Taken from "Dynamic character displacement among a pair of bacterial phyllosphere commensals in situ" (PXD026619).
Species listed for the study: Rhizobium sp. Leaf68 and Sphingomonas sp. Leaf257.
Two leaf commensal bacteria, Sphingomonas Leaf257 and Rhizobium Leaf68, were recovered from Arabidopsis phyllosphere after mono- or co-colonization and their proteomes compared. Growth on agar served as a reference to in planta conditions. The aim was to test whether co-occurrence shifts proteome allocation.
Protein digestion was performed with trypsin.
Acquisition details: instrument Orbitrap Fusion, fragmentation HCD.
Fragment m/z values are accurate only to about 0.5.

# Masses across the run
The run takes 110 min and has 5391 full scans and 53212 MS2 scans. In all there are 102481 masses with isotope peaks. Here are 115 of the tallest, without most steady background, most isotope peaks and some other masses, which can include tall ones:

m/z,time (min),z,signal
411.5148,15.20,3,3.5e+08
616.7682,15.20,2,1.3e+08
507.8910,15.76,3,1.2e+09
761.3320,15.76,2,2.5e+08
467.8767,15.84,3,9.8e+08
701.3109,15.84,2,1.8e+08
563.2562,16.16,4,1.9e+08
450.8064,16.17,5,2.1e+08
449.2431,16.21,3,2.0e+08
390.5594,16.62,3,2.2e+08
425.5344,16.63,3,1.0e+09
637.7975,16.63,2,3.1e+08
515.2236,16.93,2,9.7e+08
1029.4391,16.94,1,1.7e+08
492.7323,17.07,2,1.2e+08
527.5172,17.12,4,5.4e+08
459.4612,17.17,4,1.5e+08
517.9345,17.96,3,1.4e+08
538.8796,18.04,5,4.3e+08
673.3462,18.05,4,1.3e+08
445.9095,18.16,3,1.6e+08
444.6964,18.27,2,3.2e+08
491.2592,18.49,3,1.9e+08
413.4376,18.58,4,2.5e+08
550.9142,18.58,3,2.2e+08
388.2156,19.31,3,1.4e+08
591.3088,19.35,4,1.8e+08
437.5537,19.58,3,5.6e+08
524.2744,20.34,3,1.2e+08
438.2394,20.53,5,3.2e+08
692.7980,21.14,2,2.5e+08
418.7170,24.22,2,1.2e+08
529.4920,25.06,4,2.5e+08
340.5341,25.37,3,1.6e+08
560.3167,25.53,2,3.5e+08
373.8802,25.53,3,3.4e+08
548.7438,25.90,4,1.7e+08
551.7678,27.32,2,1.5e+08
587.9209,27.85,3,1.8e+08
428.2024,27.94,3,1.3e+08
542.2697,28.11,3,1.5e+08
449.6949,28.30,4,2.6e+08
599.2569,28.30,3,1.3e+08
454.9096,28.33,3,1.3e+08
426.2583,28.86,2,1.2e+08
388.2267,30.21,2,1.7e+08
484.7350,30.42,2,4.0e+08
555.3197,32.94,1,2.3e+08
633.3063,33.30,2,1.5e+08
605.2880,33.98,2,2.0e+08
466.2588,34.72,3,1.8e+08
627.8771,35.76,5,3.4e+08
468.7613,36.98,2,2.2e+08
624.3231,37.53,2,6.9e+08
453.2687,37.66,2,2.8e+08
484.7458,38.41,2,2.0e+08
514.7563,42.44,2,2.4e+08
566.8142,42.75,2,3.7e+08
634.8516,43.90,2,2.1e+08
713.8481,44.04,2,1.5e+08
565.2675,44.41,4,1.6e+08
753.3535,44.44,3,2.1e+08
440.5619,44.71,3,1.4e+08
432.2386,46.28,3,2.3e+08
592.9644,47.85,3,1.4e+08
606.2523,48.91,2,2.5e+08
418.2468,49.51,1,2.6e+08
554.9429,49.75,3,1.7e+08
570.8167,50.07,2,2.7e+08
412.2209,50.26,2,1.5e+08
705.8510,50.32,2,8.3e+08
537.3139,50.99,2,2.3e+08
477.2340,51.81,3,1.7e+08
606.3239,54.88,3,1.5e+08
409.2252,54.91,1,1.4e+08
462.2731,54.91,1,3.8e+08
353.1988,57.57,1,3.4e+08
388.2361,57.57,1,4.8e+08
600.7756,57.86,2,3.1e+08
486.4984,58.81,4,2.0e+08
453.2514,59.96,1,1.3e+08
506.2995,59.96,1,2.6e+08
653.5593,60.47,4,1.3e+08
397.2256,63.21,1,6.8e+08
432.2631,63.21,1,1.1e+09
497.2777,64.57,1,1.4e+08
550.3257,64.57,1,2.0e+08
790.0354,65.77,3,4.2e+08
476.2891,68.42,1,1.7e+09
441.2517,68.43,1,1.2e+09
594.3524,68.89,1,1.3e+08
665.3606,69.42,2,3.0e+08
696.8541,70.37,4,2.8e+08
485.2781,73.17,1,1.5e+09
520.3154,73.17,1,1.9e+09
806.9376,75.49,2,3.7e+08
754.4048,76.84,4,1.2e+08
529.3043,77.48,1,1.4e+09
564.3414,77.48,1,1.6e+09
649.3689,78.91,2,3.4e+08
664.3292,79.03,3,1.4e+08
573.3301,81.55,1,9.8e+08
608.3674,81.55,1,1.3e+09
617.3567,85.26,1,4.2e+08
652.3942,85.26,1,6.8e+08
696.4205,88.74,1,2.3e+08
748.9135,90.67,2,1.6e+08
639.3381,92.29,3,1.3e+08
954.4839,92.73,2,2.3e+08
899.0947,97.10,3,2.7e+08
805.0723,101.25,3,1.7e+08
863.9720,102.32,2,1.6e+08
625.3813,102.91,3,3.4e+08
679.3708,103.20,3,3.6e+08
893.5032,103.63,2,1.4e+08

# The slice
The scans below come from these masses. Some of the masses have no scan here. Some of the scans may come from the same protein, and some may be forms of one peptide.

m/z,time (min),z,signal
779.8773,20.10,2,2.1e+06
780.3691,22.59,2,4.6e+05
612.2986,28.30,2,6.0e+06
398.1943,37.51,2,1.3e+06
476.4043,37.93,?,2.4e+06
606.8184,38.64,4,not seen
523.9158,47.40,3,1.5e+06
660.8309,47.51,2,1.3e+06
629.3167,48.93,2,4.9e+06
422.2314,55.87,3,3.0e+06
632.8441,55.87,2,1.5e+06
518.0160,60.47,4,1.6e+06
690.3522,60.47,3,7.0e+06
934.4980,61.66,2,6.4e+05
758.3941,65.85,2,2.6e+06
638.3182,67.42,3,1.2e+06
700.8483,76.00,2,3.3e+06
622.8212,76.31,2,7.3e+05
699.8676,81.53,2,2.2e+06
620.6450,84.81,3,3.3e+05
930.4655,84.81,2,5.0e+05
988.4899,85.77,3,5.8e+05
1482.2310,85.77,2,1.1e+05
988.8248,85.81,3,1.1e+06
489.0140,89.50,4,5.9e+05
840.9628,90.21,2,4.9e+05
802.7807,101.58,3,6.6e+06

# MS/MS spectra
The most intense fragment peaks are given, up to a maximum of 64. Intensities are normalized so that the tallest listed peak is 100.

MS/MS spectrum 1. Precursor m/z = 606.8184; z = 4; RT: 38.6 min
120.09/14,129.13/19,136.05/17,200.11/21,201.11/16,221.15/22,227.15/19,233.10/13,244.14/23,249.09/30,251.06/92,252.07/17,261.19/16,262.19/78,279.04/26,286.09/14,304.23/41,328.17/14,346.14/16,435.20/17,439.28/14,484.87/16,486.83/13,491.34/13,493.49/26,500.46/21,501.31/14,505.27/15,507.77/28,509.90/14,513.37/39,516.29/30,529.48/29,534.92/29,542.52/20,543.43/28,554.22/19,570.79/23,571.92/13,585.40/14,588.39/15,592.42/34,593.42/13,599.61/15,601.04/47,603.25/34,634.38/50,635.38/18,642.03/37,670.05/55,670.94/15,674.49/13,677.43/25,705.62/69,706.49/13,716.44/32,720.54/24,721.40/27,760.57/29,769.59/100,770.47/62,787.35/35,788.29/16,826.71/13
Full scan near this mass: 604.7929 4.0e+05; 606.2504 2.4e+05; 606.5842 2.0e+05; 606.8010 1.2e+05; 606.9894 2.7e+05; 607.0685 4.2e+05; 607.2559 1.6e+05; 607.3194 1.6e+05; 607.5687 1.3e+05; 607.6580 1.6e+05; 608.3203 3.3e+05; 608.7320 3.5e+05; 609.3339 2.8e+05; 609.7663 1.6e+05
Labelled peaks:
y_2: 244.14
y_4: 529.48
y_10²⁺: 592.42
y_11²⁺: 642.03
y_12²⁺: 677.43
y_14²⁺: 769.59
y_14³⁺: 513.37
y_1-H2O: 129.13
y_2-NH3: 227.15
b_14-H2O²⁺: 670.05
a_2: 200.11
a_3: 328.17
Putative peptide: NLQNSSGADPSAVN(deam)GKQIIREPK
Probability: 95%
Next best: n/a

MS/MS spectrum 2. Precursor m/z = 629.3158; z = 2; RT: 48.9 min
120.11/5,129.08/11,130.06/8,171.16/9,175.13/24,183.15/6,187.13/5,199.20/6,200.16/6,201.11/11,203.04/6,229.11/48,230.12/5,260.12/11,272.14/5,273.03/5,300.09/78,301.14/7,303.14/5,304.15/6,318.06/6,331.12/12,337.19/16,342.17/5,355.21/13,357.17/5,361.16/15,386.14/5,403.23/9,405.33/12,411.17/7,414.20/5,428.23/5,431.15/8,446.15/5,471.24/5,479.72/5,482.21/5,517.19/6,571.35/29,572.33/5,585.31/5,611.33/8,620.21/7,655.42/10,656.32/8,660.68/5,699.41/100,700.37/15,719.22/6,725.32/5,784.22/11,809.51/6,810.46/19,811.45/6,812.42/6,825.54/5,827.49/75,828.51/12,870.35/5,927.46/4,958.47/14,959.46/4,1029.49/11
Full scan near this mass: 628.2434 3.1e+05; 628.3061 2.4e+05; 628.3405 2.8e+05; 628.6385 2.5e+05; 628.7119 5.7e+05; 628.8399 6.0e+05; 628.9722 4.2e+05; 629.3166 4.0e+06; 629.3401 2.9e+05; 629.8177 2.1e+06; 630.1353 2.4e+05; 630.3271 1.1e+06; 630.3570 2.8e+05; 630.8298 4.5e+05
Labelled peaks:
y_1: 175.13
y_2: 304.15
y_3: 361.16
y_5: 571.35
y_7: 699.41
y_8: 827.49
y_9: 958.47
y_9²⁺: 479.72
y_10: 1029.49
b_2: 229.11
b_3: 300.09
b_4: 431.15
b_8: 784.22
y_6-NH3: 611.33
y_8-H2O: 809.51
y_8-NH3: 810.46
y_8-H2O²⁺: 405.33
a_2: 201.11
a_3: 272.14
a_4: 403.23
y_5 isotope: 572.33
y_7 isotope: 700.37
y_8-NH3 isotope: 811.45
y_8 isotope: 828.51
y_9 isotope: 959.46
Putative peptide: LDAMQAGPLGER
Probability: 99%
Next best: n/a

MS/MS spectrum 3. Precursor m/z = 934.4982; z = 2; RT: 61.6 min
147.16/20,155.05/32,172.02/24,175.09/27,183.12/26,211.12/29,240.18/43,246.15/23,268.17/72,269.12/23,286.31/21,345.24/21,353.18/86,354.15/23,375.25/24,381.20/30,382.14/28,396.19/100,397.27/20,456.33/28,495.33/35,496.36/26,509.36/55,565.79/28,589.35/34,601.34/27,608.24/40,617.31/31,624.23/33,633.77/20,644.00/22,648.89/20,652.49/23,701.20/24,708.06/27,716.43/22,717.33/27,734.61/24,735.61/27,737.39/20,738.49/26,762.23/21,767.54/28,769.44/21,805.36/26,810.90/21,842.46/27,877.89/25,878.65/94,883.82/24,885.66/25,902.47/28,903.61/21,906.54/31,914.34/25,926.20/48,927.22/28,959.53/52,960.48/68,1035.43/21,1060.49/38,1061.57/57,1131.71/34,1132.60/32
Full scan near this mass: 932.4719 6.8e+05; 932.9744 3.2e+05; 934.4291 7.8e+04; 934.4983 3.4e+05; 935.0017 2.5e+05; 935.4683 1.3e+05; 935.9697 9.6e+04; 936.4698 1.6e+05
Labelled peaks:
y_1: 175.09
y_3: 375.25
y_5: 617.31
y_6: 716.43
y_8: 902.47
y_9: 959.53
y_10: 1060.49
y_11: 1131.71
y_17²⁺: 877.89
b_2: 211.12
b_3: 268.17
b_4: 381.20
b_5: 509.36
b_6: 608.24
b_7: 737.39
a_2: 183.12
a_3: 240.18
y_8 isotope: 903.61
Putative peptide: LPGIQVEATGGEVQNVTR
Probability: 99%
Next best: n/a

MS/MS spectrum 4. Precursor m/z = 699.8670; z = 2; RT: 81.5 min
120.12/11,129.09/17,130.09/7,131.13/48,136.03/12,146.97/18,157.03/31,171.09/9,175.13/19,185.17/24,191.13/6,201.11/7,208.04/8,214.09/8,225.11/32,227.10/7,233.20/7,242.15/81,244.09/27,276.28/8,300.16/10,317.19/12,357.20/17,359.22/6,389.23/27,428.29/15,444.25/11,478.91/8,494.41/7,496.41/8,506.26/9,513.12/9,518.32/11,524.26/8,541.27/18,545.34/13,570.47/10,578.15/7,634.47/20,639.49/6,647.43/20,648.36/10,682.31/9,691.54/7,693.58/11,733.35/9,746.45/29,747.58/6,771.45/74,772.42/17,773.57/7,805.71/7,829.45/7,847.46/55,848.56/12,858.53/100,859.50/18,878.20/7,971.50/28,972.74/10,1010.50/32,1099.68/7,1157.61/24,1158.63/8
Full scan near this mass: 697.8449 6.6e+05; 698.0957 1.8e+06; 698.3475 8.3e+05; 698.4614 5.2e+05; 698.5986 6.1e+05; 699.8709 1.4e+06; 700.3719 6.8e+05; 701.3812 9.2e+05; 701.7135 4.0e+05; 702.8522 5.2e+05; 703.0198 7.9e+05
Labelled peaks:
y_1: 175.13
y_2: 276.28
y_4: 518.32
y_5: 647.43
y_6: 746.45
y_7: 847.46
y_8: 1010.50
y_9: 1157.61
b_2: 242.15
y_1-H2O: 157.03
y_7-H2O: 829.45
y_9-H2O²⁺: 570.47
y_10-H2O²⁺: 634.47
b_2-NH3: 225.11
a_2: 214.09
a_4: 524.26
y_3 or b_3: 389.23
imm. F: 120.12
imm. Y: 136.03
y_5 isotope: 648.36
y_6 isotope: 747.58
y_7 isotope: 848.56
y_9 isotope: 1158.63
Putative peptide: LQFYTVEELTR
Probability: 99%
Next best: n/a

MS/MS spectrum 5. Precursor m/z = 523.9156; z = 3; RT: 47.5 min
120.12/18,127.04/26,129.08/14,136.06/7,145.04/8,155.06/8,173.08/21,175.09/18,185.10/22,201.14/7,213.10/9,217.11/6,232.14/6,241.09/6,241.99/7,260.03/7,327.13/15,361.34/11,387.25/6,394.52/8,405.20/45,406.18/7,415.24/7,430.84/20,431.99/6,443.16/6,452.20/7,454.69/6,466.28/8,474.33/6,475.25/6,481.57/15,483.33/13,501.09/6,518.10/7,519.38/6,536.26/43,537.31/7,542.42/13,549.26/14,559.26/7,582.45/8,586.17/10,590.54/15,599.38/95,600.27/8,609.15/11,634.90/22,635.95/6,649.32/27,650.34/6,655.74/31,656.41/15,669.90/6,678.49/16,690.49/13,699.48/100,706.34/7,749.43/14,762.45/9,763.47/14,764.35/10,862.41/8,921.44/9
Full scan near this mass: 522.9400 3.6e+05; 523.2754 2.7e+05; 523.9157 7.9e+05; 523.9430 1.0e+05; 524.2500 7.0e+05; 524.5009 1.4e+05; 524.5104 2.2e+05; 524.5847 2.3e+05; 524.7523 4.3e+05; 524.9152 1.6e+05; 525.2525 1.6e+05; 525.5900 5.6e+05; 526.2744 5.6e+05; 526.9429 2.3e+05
Labelled peaks:
y_1: 175.09
y_3: 405.20
y_4: 536.26
y_5: 649.32
y_8²⁺: 542.42
y_9²⁺: 599.38
y_10²⁺: 655.74
y_11²⁺: 699.48
b_2: 173.08
b_3: 260.03
b_8: 921.44
y_3-H2O: 387.25
y_11-H2O²⁺: 690.49
b_2-H2O: 155.06
b_3-H2O: 241.99
b_8-H2O²⁺: 452.20
a_2: 145.04
a_3: 232.14
imm. Y: 136.06
y_3 isotope: 406.18
y_4 isotope: 537.31
y_5 isotope: 650.34
Putative peptide: GDSLNRYDLMTER
Probability: 99%
Next best: n/a

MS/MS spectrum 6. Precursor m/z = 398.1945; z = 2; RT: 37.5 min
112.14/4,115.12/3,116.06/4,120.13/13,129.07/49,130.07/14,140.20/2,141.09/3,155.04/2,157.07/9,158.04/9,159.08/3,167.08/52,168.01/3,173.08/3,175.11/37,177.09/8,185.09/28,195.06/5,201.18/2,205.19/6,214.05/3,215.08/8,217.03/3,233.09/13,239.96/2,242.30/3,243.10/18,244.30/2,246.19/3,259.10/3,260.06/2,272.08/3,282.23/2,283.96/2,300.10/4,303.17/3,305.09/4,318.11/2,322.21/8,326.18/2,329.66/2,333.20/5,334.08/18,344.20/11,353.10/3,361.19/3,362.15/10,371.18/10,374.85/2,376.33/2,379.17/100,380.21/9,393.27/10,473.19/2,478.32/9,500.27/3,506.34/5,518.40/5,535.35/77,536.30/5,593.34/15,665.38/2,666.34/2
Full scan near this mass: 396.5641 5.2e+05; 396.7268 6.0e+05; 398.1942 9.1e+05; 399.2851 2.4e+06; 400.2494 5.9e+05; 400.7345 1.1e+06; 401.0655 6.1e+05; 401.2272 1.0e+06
Labelled peaks:
y_1: 175.11
y_2: 322.21
y_3: 379.17
y_4: 478.32
y_5: 535.35
b_3: 318.11
y_1-H2O: 157.07
y_1-NH3: 158.04
y_3-H2O: 361.19
y_3-NH3: 362.15
b_2-H2O: 243.10
b_3-H2O: 300.10
a_2: 233.09
a_6: 593.34
imm. F: 120.13
y_3 isotope: 380.21
y_5 isotope: 536.30
Putative peptide: EMGVGFR
Probability: 99%
Next best: n/a

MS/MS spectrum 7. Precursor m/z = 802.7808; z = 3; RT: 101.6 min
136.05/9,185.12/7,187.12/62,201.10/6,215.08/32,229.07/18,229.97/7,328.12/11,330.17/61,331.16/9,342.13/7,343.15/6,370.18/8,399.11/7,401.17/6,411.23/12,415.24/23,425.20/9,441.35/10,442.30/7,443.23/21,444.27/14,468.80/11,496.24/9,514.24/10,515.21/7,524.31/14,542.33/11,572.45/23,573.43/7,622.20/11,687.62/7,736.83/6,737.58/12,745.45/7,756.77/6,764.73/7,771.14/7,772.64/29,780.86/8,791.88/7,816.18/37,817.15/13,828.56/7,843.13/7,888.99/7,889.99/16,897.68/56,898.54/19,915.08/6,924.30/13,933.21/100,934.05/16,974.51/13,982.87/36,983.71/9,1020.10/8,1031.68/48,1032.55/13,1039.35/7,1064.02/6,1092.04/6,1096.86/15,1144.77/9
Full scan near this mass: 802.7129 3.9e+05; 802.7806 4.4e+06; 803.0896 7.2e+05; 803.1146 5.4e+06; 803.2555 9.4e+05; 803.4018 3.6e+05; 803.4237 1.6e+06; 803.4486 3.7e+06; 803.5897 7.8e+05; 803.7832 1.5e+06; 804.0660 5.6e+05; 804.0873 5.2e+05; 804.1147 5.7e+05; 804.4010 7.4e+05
Labelled peaks:
y_5: 572.45
y_9: 974.51
y_10: 1031.68
y_15²⁺: 736.83
y_16²⁺: 772.64
y_17²⁺: 816.18
y_18²⁺: 897.68
y_19²⁺: 933.21
y_20²⁺: 982.87
y_21²⁺: 1039.35
y_22²⁺: 1096.86
b_2: 215.08
b_3: 330.17
b_4: 443.23
b_5: 542.33
y_3-NH3: 370.18
b_4-H2O: 425.20
b_5-H2O: 524.31
a_2: 187.12
a_4 or y_12³⁺: 415.24
y_11 or y_23-NH3²⁺: 1144.77
imm. Y: 136.05
y_5 isotope: 573.43
y_10 isotope: 1032.55
Putative peptide: TLDLVAYSATGAVLGSVTDKGVLR
Probability: 99%
Next best: n/a

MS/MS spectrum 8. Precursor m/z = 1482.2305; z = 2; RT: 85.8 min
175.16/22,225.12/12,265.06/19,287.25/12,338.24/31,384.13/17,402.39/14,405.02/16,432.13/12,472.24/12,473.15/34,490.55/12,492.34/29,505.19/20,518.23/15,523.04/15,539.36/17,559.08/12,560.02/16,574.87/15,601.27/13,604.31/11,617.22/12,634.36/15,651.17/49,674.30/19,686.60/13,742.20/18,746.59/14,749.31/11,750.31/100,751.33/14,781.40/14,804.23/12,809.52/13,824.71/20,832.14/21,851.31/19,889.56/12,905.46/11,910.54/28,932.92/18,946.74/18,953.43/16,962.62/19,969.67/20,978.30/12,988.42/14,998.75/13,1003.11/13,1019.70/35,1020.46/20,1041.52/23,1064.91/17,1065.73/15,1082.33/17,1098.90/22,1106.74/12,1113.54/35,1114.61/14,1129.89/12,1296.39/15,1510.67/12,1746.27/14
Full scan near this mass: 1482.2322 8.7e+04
Labelled peaks:
y_1: 175.16
y_2: 338.24
y_5: 651.17
y_6: 750.31
y_8: 962.62
y_9: 1019.70
b_4: 405.02
b_5: 518.23
y_4-H2O: 505.19
b_11-NH3: 988.42
a_7 or y_5-NH3: 634.36
y_10 or b_12: 1106.74
y_6 isotope: 751.33
Putative peptide: LGYALSGTNGATAYDPYAASGLVVQGQYR
Probability: 90%
Next best: n/a

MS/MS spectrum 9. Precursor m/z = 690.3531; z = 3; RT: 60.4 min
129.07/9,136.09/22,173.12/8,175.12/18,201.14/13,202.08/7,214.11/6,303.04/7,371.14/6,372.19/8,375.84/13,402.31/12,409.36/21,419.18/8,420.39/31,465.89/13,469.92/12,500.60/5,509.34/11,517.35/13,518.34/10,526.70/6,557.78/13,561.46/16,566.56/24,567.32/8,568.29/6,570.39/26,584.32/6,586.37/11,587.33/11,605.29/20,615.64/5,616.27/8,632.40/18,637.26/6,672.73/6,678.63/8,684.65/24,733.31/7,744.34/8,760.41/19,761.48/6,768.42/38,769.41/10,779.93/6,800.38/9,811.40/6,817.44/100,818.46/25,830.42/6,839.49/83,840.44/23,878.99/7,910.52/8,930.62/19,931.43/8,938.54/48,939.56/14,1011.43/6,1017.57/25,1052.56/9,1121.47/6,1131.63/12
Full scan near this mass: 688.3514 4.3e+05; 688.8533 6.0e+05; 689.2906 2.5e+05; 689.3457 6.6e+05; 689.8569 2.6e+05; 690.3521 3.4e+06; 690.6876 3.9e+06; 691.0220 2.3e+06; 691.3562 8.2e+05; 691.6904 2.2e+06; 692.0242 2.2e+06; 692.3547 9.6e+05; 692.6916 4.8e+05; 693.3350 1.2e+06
Labelled peaks:
y_1: 175.12
y_3: 402.31
y_4: 517.35
y_5: 632.40
y_6: 760.41
y_7: 817.44
y_7²⁺: 409.36
y_8: 930.62
y_8²⁺: 465.89
y_9: 1017.57
y_9²⁺: 509.34
y_10: 1131.63
y_10²⁺: 566.56
b_3: 419.18
b_5: 605.29
b_6: 768.42
b_7: 839.49
b_7²⁺: 420.39
b_8: 938.54
b_8²⁺: 469.92
b_9: 1052.56
b_9²⁺: 526.70
b_10²⁺: 570.39
y_7-NH3: 800.38
b_5-H2O: 587.33
b_10-H2O²⁺: 561.46
a_1: 129.07
a_7: 811.40
a_8: 910.52
prec-H2O³⁺: 684.65
imm. Y: 136.09
y_6 isotope: 761.48
b_6 isotope: 769.41
y_7 isotope: 818.46
b_7 isotope: 840.44
y_8 isotope: 931.43
b_8 isotope: 939.56
Putative peptide: RFDVSYAVNSLGQDDVKR
Probability: 99%
Next best: n/a

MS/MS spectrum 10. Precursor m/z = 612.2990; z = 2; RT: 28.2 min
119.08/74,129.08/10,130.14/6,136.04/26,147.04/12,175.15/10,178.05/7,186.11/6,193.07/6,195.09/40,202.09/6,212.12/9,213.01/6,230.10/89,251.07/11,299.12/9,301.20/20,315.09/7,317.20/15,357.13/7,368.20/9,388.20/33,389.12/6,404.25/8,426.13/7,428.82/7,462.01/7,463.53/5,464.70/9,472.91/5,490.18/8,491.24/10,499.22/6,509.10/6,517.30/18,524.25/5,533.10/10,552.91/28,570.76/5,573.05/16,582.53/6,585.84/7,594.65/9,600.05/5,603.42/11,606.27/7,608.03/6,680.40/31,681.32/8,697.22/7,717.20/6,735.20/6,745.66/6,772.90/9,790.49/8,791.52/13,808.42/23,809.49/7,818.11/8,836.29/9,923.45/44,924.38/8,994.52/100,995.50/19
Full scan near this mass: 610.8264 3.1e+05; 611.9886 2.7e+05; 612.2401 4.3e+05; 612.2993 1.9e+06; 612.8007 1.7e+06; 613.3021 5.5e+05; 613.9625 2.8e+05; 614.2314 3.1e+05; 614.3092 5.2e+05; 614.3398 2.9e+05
Labelled peaks:
y_1: 147.04
y_3: 317.20
y_4: 388.20
y_5: 517.30
y_6: 680.40
y_7: 808.42
y_8: 923.45
y_9: 994.52
b_2: 230.10
b_3: 301.20
b_7: 836.29
y_1-H2O: 129.08
y_3-H2O: 299.12
y_5-H2O: 499.22
y_7-H2O: 790.49
y_10-H2O²⁺: 552.91
b_2-H2O: 212.12
a_2: 202.09
prec-H2O²⁺: 603.42
imm. Y: 136.04
y_4 isotope: 389.12
y_6 isotope: 681.32
y_7 isotope: 809.49
y_8 isotope: 924.38
y_9 isotope: 995.50
Putative peptide: TQADQYEAGLK
Probability: 99%
Next best: n/a

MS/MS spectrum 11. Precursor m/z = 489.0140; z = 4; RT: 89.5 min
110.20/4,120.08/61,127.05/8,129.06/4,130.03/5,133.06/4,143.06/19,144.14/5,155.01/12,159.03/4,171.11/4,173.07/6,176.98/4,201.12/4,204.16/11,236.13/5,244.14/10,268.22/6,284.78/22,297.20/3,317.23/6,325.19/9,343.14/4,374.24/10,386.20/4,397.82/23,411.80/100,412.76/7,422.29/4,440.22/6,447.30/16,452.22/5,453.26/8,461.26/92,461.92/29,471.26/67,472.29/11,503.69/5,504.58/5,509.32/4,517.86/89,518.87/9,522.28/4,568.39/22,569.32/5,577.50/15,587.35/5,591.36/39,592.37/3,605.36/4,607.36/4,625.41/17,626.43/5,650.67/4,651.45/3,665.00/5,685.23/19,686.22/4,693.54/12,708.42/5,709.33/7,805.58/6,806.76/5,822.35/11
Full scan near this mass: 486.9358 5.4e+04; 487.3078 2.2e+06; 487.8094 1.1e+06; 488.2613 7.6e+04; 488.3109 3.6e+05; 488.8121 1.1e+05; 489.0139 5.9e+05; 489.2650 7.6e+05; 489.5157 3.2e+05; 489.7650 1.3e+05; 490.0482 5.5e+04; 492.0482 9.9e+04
Labelled peaks:
y_2: 204.16
y_3: 317.23
y_4: 374.24
y_5: 471.26
y_6: 568.39
y_6²⁺: 284.78
y_7: 625.41
b_4: 386.20
b_7: 685.23
b_7²⁺: 343.14
b_8: 822.35
b_8²⁺: 411.80
b_9²⁺: 461.26
b_10²⁺: 517.86
b_11²⁺: 591.36
b_12²⁺: 665.00
b_13²⁺: 693.54
y_5-H2O: 453.26
y_7-H2O: 607.36
b_5-NH3: 440.22
imm. H: 110.20
imm. F: 120.08
y_5 isotope: 472.29
y_6 isotope: 569.32
y_7 isotope: 626.43
b_7 isotope: 686.22
Putative peptide: GRGDALDHVLFFGPPGLGK
Probability: 99%
Next best: n/a

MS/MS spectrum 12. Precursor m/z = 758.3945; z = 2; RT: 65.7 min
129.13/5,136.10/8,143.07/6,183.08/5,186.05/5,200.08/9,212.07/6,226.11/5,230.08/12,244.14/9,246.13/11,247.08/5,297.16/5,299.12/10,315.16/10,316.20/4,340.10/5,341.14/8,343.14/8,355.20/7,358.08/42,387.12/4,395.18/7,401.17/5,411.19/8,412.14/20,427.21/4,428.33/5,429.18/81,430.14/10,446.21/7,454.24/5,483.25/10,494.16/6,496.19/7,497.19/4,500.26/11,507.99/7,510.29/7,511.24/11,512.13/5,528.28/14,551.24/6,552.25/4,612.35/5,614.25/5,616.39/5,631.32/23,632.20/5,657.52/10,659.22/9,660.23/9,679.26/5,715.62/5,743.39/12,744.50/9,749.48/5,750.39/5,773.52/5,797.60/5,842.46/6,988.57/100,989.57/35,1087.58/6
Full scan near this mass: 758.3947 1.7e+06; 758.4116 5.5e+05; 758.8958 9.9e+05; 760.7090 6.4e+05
Labelled peaks:
y_2: 246.13
y_6: 631.32
y_9: 988.57
y_10: 1087.58
b_2: 230.08
b_3: 358.08
b_4: 429.18
b_5: 528.28
y_1-H2O: 129.13
y_4-H2O: 428.33
y_6-NH3: 614.25
b_2-H2O: 212.07
b_3-H2O: 340.10
b_3-NH3: 341.14
b_4-H2O: 411.19
b_4-NH3: 412.14
b_5-H2O: 510.29
b_5-NH3: 511.24
a_4: 401.17
a_5: 500.26
prec-H2O²⁺: 749.48
b_4 isotope: 430.14
b_5-NH3 isotope: 512.13
y_6 isotope: 632.20
y_9 isotope: 989.57
Putative peptide: NDQAVPFIGQAEVK
Probability: 99%
Next best: n/a

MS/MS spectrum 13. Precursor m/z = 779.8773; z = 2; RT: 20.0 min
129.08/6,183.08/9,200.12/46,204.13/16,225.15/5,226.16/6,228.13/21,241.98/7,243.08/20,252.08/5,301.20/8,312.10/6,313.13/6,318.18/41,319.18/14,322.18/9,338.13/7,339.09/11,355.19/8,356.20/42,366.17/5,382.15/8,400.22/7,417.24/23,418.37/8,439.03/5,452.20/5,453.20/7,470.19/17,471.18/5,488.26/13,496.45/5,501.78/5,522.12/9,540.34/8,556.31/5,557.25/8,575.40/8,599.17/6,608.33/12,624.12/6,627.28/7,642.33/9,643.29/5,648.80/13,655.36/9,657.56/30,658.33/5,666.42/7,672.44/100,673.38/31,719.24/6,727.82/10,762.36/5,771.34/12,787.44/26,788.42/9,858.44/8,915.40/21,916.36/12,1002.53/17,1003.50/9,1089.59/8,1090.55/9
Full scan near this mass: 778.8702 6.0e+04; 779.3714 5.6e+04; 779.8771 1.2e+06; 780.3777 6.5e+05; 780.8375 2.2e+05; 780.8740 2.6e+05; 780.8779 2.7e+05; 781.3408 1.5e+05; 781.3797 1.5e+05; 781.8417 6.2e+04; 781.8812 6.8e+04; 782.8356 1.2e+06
Labelled peaks:
y_2: 204.13
y_3: 318.18
y_4: 417.24
y_5: 488.26
y_6: 575.40
y_7: 672.44
y_8: 787.44
y_9: 858.44
y_10: 915.40
y_11: 1002.53
y_11²⁺: 501.78
y_12: 1089.59
y_14²⁺: 666.42
b_2: 228.13
b_3: 356.20
b_4: 470.19
b_5: 557.25
y_1-H2O: 129.08
y_3-NH3: 301.20
y_4-NH3: 400.22
y_7-NH3: 655.36
y_14-H2O²⁺: 657.56
b_3-H2O: 338.13
b_3-NH3: 339.09
b_4-H2O: 452.20
b_4-NH3: 453.20
b_5-NH3: 540.34
b_6-NH3: 627.28
a_2: 200.12
y_4 isotope: 418.37
y_7 isotope: 673.38
y_8 isotope: 788.42
y_10 isotope: 916.36
y_11 isotope: 1003.50
Putative peptide: NLQNSSGADPSAVNGK
Probability: 99%
Next best: n/a

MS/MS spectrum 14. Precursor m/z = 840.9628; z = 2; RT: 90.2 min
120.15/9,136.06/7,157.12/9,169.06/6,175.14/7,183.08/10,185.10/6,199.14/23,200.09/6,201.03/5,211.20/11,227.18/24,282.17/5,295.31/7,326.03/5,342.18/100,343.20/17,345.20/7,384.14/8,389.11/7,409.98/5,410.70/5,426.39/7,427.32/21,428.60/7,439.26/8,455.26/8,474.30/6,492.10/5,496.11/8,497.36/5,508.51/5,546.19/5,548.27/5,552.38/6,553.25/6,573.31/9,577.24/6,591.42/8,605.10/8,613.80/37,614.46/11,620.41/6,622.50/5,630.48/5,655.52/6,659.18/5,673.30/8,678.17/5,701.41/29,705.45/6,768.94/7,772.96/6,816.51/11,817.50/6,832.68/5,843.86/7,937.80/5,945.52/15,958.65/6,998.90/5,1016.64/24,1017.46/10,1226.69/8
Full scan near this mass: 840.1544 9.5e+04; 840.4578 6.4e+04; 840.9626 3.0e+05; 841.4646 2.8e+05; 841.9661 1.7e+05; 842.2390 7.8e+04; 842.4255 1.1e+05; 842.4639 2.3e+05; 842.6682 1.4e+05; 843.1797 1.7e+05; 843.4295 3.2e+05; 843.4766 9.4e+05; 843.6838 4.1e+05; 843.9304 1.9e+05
Labelled peaks:
y_1: 175.14
y_3: 345.20
y_4: 474.30
y_5: 573.31
y_7: 701.41
y_8: 816.51
y_9: 945.52
y_10: 1016.64
y_12: 1226.69
y_12²⁺: 613.80
b_2: 227.18
b_3: 342.18
b_4: 455.26
b_5: 552.38
y_1-H2O: 157.12
y_12-H2O²⁺: 605.10
a_2: 199.14
a_4: 427.32
y_8 isotope: 817.50
y_10 isotope: 1017.46
Putative peptide: LLDLPIAEDGAVEVAR
Probability: 99%
Next best: n/a

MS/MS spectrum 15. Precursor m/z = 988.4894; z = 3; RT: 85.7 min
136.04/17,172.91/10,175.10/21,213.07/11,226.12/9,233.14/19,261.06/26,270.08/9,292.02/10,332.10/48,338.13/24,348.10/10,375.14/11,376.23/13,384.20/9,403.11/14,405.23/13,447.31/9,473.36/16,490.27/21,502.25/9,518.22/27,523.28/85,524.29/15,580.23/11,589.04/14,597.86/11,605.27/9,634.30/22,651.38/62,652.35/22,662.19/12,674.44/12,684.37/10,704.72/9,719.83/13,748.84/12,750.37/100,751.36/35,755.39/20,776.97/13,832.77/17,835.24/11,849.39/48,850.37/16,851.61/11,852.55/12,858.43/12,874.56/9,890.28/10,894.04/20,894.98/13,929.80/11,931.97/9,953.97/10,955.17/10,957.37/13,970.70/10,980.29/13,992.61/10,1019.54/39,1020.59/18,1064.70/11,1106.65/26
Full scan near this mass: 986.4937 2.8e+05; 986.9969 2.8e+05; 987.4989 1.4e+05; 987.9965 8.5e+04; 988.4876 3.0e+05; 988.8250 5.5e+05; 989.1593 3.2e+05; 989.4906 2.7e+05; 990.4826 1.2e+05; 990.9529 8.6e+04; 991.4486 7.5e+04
Same neutral mass as scan 8, in a different charge state and at about the same time. Shared peaks include that scan's b_4, b_5, y_1, y_2, y_5, y_6 and y_9.
Labelled peaks:
y_1: 175.10
y_2: 338.13
y_4: 523.28
y_5: 651.38
y_6: 750.37
y_7: 849.39
y_9: 1019.54
y_10: 1106.65
y_14²⁺: 755.39
y_18²⁺: 980.29
b_4: 405.23
b_5: 518.22
b_6: 605.27
b_16²⁺: 776.97
b_17²⁺: 858.43
b_21-H2O²⁺: 992.61
a_5: 490.27
y_5-NH3 or a_7: 634.30
y_16²⁺ or b_18²⁺: 894.04
imm. Y: 136.04
y_4 isotope: 524.29
y_5 isotope: 652.35
y_6 isotope: 751.36
y_7 isotope: 850.37
y_9 isotope: 1020.59
Putative peptide: LGYALSGTNGATAYDPYAASGLVVQGQYR
Probability: 99%
Next best: n/a

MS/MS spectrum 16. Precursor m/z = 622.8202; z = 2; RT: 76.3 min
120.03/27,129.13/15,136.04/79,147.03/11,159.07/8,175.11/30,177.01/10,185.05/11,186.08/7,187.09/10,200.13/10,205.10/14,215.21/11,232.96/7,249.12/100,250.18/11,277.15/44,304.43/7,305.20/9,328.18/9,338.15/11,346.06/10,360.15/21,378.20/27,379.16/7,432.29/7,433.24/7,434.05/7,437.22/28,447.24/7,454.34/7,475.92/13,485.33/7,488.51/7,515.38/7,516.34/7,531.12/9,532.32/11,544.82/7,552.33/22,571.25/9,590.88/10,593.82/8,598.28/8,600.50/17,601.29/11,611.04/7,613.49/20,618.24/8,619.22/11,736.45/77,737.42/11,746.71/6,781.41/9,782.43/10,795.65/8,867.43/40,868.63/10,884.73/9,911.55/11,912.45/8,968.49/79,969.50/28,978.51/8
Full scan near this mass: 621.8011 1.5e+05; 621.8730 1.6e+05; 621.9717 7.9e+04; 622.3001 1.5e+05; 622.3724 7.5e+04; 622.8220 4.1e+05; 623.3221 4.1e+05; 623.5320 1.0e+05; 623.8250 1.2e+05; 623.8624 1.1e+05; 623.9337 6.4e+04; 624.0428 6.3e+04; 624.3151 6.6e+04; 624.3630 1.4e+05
Labelled peaks:
y_1: 175.11
y_2: 338.15
y_3: 437.22
y_4: 552.33
y_6: 736.45
y_7: 867.43
y_8: 968.49
b_2: 277.15
b_3: 378.20
b_3-H2O: 360.15
a_2: 249.12
b_3 isotope: 379.16
y_6 isotope: 737.42
y_8 isotope: 969.50
Putative peptide: YLTMIADVYR
Probability: 99%
Next best: n/a

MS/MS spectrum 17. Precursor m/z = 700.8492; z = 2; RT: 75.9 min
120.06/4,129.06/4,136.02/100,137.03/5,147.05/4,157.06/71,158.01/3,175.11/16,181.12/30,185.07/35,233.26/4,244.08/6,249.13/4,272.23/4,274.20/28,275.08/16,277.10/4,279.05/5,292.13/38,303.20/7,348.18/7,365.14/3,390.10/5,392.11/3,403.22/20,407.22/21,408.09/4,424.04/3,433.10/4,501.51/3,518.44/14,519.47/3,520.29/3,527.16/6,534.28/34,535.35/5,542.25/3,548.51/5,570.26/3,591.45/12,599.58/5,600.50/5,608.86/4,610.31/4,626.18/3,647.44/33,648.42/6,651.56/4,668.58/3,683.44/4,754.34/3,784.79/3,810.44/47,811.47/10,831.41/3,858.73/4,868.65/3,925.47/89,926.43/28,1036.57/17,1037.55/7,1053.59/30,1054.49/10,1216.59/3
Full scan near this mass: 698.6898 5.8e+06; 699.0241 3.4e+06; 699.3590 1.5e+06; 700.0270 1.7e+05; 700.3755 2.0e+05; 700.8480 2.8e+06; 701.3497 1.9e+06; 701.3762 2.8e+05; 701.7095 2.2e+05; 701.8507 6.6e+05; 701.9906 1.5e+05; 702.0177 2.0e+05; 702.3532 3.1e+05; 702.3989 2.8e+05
Labelled peaks:
y_1: 175.11
y_2: 274.20
y_3: 403.22
y_4: 534.28
y_5: 647.44
y_6: 810.44
y_7: 925.47
y_8: 1053.59
y_9: 1216.59
y_9²⁺: 608.86
b_2: 185.07
b_3: 348.18
b_5: 591.45
b_6: 754.34
y_8-NH3: 1036.57
y_8-H2O²⁺: 518.44
a_2: 157.06
imm. Y: 136.02
y_4 isotope: 535.35
y_5 isotope: 648.42
y_6 isotope: 811.47
y_7 isotope: 926.43
y_8-NH3 isotope: 1037.55
y_8 isotope: 1054.49
Putative peptide: AIYQDYLMEVR
Probability: 99%
Next best: n/a

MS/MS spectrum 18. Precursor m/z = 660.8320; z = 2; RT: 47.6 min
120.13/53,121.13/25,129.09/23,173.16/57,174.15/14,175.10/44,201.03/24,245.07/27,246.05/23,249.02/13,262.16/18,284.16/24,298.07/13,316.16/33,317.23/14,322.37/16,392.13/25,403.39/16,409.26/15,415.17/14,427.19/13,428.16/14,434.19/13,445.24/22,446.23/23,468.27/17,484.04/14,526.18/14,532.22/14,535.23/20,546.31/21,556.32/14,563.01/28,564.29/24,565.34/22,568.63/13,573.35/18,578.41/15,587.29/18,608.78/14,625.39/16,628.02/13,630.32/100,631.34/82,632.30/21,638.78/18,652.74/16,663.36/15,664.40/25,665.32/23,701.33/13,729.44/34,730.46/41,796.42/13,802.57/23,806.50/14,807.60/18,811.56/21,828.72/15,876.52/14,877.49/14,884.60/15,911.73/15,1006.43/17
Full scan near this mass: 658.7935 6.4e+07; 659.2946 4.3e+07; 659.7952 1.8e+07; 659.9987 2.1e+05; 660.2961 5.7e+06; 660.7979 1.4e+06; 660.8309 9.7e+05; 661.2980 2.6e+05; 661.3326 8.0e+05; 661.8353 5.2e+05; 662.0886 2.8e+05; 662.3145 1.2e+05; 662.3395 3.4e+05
Labelled peaks:
y_1: 175.10
y_3: 317.23
y_5: 573.35
y_6: 630.32
y_7: 729.44
y_8: 876.52
b_2: 201.03
b_3: 316.16
y_5-NH3: 556.32
b_3-H2O: 298.07
a_2: 173.16
a_5: 564.29
a_6: 663.36
b_4-H2O or y_4-H2O: 427.19
y_4 or b_4: 445.24
imm. F: 120.13
Putative peptide: SLDEFVGQQAAR
Probability: 99%
Next best: n/a

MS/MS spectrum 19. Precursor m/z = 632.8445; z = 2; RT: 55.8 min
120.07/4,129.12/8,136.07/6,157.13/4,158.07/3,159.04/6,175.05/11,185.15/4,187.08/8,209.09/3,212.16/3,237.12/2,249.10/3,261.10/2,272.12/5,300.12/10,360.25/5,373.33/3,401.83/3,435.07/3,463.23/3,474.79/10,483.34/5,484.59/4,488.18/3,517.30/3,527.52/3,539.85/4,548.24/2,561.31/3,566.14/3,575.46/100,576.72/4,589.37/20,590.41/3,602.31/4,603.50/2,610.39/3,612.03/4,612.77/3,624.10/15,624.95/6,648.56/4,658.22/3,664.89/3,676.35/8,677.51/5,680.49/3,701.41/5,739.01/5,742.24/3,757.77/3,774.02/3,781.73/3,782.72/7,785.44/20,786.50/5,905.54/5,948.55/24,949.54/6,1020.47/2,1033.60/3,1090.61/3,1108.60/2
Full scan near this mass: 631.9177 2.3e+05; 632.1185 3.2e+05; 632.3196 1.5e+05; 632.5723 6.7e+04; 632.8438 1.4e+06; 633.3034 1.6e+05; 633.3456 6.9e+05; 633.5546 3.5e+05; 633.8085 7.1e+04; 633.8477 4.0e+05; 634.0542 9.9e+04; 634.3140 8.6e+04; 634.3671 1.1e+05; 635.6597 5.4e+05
Labelled peaks:
y_1: 175.05
y_5: 589.37
y_9²⁺: 539.85
y_10²⁺: 575.46
b_2: 187.08
b_3: 300.12
b_4: 463.23
b_6: 676.35
b_9: 1033.60
b_10: 1090.61
y_1-H2O: 157.13
y_7-NH3: 785.44
y_8-NH3: 948.55
a_2: 159.04
a_3: 272.12
prec-H2O²⁺: 624.10
imm. F: 120.07
imm. Y: 136.07
y_5 isotope: 590.41
b_6 isotope: 677.51
y_7-NH3 isotope: 786.50
y_8-NH3 isotope: 949.54
Putative peptide: DAIYGRPIFGR
Probability: 98%
Next best: n/a

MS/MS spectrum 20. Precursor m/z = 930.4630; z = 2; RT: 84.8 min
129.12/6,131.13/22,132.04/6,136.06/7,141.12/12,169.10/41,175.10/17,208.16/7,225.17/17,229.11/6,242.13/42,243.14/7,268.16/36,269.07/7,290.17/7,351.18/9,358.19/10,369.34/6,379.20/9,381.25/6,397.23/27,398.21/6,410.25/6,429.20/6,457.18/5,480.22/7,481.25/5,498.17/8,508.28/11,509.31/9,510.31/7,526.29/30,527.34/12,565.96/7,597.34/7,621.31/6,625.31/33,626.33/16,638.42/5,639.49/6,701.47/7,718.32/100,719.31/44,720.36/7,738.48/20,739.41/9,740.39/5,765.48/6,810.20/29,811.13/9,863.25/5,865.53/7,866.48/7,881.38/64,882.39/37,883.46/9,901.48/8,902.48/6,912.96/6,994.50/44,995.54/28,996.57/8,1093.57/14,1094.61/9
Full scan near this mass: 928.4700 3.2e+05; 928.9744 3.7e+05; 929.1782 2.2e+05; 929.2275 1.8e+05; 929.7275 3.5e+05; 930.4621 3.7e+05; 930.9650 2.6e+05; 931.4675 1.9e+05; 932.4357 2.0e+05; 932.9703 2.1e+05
Labelled peaks:
y_1: 175.10
y_2: 290.17
y_6: 718.32
y_7: 881.38
y_8: 994.50
y_9: 1093.57
y_14²⁺: 810.20
b_2: 242.13
b_4: 410.25
b_5: 509.31
b_6: 638.42
b_8: 866.48
b_2-NH3: 225.17
imm. Y: 136.06
y_6 isotope: 719.31
y_7 isotope: 882.39
y_8 isotope: 995.54
y_9 isotope: 1094.61
Putative peptide: LQPAVEEVLYPAMEDR
Probability: 99%
Next best: n/a

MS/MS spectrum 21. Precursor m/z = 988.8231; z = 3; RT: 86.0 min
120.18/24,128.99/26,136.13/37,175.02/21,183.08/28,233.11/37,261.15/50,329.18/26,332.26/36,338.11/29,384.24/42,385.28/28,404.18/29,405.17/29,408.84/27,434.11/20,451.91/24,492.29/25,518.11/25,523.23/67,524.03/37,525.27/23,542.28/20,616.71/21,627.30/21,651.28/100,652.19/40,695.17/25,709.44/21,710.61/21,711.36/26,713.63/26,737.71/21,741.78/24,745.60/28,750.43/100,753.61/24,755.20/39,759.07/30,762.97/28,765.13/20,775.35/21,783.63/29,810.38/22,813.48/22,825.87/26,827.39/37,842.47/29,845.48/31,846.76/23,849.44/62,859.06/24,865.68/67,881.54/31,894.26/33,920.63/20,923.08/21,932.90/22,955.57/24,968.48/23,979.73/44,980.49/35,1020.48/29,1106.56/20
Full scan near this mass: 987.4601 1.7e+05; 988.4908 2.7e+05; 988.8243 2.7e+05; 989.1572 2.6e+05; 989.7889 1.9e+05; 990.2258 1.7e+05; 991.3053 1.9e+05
Labelled peaks:
y_1: 175.02
y_2: 338.11
y_4: 523.23
y_5: 651.28
y_6: 750.43
y_7: 849.44
y_14²⁺: 755.20
y_18²⁺: 979.73
b_4: 405.17
y_16²⁺ or b_18²⁺: 894.26
b_19-H2O²⁺ or y_17-H2O²⁺: 920.63
y_10 or b_12: 1106.56
imm. Y: 136.13
y_5 isotope: 652.19
Putative peptide: LGYALSGTNGATAYDPYAASGLVVQGQYR isolated at M+1
Probability: 85%
Next best: LGYALSGTN(deam)GATAYDPYAASGLVVQGQYR [5%]
The 1 Da shift has two readings: isotope or deamidation.

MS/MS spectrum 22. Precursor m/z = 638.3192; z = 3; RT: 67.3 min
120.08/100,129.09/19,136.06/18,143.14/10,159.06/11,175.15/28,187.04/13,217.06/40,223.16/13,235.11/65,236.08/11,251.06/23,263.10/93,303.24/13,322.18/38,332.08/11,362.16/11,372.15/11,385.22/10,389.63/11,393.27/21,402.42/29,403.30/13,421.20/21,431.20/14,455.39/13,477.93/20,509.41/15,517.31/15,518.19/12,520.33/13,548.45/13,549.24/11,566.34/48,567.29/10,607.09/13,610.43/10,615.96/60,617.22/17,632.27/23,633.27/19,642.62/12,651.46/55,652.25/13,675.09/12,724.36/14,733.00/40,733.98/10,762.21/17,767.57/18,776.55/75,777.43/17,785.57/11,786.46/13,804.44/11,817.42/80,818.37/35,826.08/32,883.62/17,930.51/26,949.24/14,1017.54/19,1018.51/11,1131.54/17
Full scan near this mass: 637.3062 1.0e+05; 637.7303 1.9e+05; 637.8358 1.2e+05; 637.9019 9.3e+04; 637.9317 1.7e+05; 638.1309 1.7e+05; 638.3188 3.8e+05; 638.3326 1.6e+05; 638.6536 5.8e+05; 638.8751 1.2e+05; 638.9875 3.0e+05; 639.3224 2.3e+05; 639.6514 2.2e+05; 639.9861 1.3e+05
Compared with scan 9, the neutral mass is about 156.10 Da lighter. Shared peaks include that scan's y_3, y_4, y_7, y_8, y_9, y_9²⁺, y_10 and y_10²⁺. Shifted by that mass: that scan's b_3 to 263.10 (b_2 here).
Labelled peaks:
y_1: 175.15
y_2: 303.24
y_3: 402.42
y_4: 517.31
y_7: 817.42
y_8: 930.51
y_9: 1017.54
y_9²⁺: 509.41
y_10: 1131.54
y_10²⁺: 566.34
y_11²⁺: 615.96
y_12²⁺: 651.46
y_13²⁺: 733.00
y_14²⁺: 776.55
y_15²⁺: 826.08
y_16²⁺: 883.62
b_2: 263.10
b_3: 362.16
y_3-NH3: 385.22
y_14-H2O²⁺: 767.57
b_4-H2O: 431.20
a_2: 235.11
a_4: 421.20
y_5 or b_12-H2O²⁺: 632.27
imm. F: 120.08
imm. Y: 136.06
y_7 isotope: 818.37
y_9 isotope: 1018.51
Putative peptide: FDVSYAVNSLGQDDVKR
Probability: 99%
Next best: n/a

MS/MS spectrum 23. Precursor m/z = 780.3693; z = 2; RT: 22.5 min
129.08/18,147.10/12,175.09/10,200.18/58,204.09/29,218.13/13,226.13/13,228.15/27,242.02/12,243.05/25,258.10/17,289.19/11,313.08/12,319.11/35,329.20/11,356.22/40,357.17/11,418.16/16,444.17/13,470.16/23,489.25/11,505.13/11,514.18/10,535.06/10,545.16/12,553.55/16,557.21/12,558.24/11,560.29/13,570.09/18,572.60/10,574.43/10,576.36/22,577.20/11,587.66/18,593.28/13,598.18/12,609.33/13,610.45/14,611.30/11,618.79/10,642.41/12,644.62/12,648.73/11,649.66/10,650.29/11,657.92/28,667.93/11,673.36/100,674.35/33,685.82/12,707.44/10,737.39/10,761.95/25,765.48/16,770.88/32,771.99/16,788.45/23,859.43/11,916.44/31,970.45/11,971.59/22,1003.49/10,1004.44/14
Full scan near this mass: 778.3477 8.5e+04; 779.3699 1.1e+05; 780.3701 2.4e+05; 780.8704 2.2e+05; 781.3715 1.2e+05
Relative to scan 13, this peptide measures about 0.98 Da heavier. The peaks in common include scan 13's b_2, b_3, b_4, b_5 and y_2.
Labelled peaks:
y_1: 147.10
y_2: 204.09
y_3: 319.11
y_4: 418.16
y_5: 489.25
y_6: 576.36
y_7: 673.36
y_8: 788.45
y_9: 859.43
y_10: 916.44
y_11: 1003.49
b_2: 228.15
b_3: 356.22
b_4: 470.16
b_5: 557.21
y_1-H2O: 129.08
a_2: 200.18
prec-H2O²⁺: 770.88
b_3 isotope: 357.17
y_7 isotope: 674.35
Putative peptide: NLQNSSGADPSAVN(deam)GK
Probability: 99%
Next best: n/a

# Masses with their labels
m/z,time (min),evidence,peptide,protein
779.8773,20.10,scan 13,NLQNSSGADPSAVNGK,TonB-dependent receptor (A0ABU5LKH5)
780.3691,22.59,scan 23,NLQNSSGADPSAVN(deam)GK,TonB-dependent receptor (A0ABU5LKH5)
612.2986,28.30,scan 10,TQADQYEAGLK,TonB-dependent receptor (A0ABU5LKH5)
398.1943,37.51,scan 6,EMGVGFR,ruvB
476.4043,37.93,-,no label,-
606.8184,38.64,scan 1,NLQNSSGADPSAVN(deam)GKQIIREPK,TonB-dependent receptor (A0ABU5LKH5)
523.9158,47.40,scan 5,GDSLNRYDLMTER,TonB-dependent receptor (A0ABU5LKH5)
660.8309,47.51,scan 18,SLDEFVGQQAAR,ruvB
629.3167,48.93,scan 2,LDAMQAGPLGER,TonB-dependent receptor (A0ABU5LKH5)
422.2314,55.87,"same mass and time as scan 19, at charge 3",DAIYGRPIFGR,TonB-dependent receptor (A0ABU5LKH5)
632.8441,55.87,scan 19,DAIYGRPIFGR,TonB-dependent receptor (A0ABU5LKH5)
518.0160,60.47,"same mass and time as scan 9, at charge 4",RFDVSYAVNSLGQDDVKR,TonB-dependent receptor (A0ABU5LKH5)
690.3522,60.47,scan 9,RFDVSYAVNSLGQDDVKR,TonB-dependent receptor (A0ABU5LKH5)
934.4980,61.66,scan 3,LPGIQVEATGGEVQNVTR,TonB-dependent receptor (A0ABU5LKH5)
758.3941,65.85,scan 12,NDQAVPFIGQAEVK,TonB-dependent receptor (A0ABU5LKH5)
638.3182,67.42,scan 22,FDVSYAVNSLGQDDVKR,TonB-dependent receptor (A0ABU5LKH5)
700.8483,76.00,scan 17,AIYQDYLMEVR,TonB-dependent receptor (A0ABU5LKH5)
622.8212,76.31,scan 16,YLTMIADVYR,ruvB
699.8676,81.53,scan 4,LQFYTVEELTR,ruvB
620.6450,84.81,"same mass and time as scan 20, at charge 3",LQPAVEEVLYPAMEDR,ruvB
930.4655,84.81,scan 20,LQPAVEEVLYPAMEDR,ruvB
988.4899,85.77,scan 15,LGYALSGTNGATAYDPYAASGLVVQGQYR,TonB-dependent receptor (A0ABU5LKH5)
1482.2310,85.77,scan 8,LGYALSGTNGATAYDPYAASGLVVQGQYR,TonB-dependent receptor (A0ABU5LKH5)
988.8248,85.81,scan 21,LGYALSGTNGATAYDPYAASGLVVQGQYR isolated at M+1,TonB-dependent receptor (A0ABU5LKH5)
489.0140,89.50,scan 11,GRGDALDHVLFFGPPGLGK,ruvB
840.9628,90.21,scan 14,LLDLPIAEDGAVEVAR,ruvB
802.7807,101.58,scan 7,TLDLVAYSATGAVLGSVTDKGVLR,TonB-dependent receptor (A0ABU5LKH5)

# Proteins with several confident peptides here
- Scans 1, 2, 3, 5, 7, 8, 9, 10, 12, 13, 15, 17, 19, 21, 22 and 23: 13 peptides of TonB-dependent receptor (N4G62_00140, A0ABU5LKH5, Sphingomonas sanguinis). These scans cover residues 57-74, 87-104, 135-147, 194-205, 382-410, 453-463, 468-491, 615-625, 659-672, 701-723 and 812-822 of its 832 residues.
- Scans 4, 6, 11, 14, 16, 18 and 20: 7 peptides of Holliday junction branch migration complex subunit RuvB (ruvB, A0A147HRI2, Sphingomonas sanguinis). These scans cover residues 25-36, 48-66, 76-82, 116-131, 179-189, 197-212 and 266-275 of its 341 residues.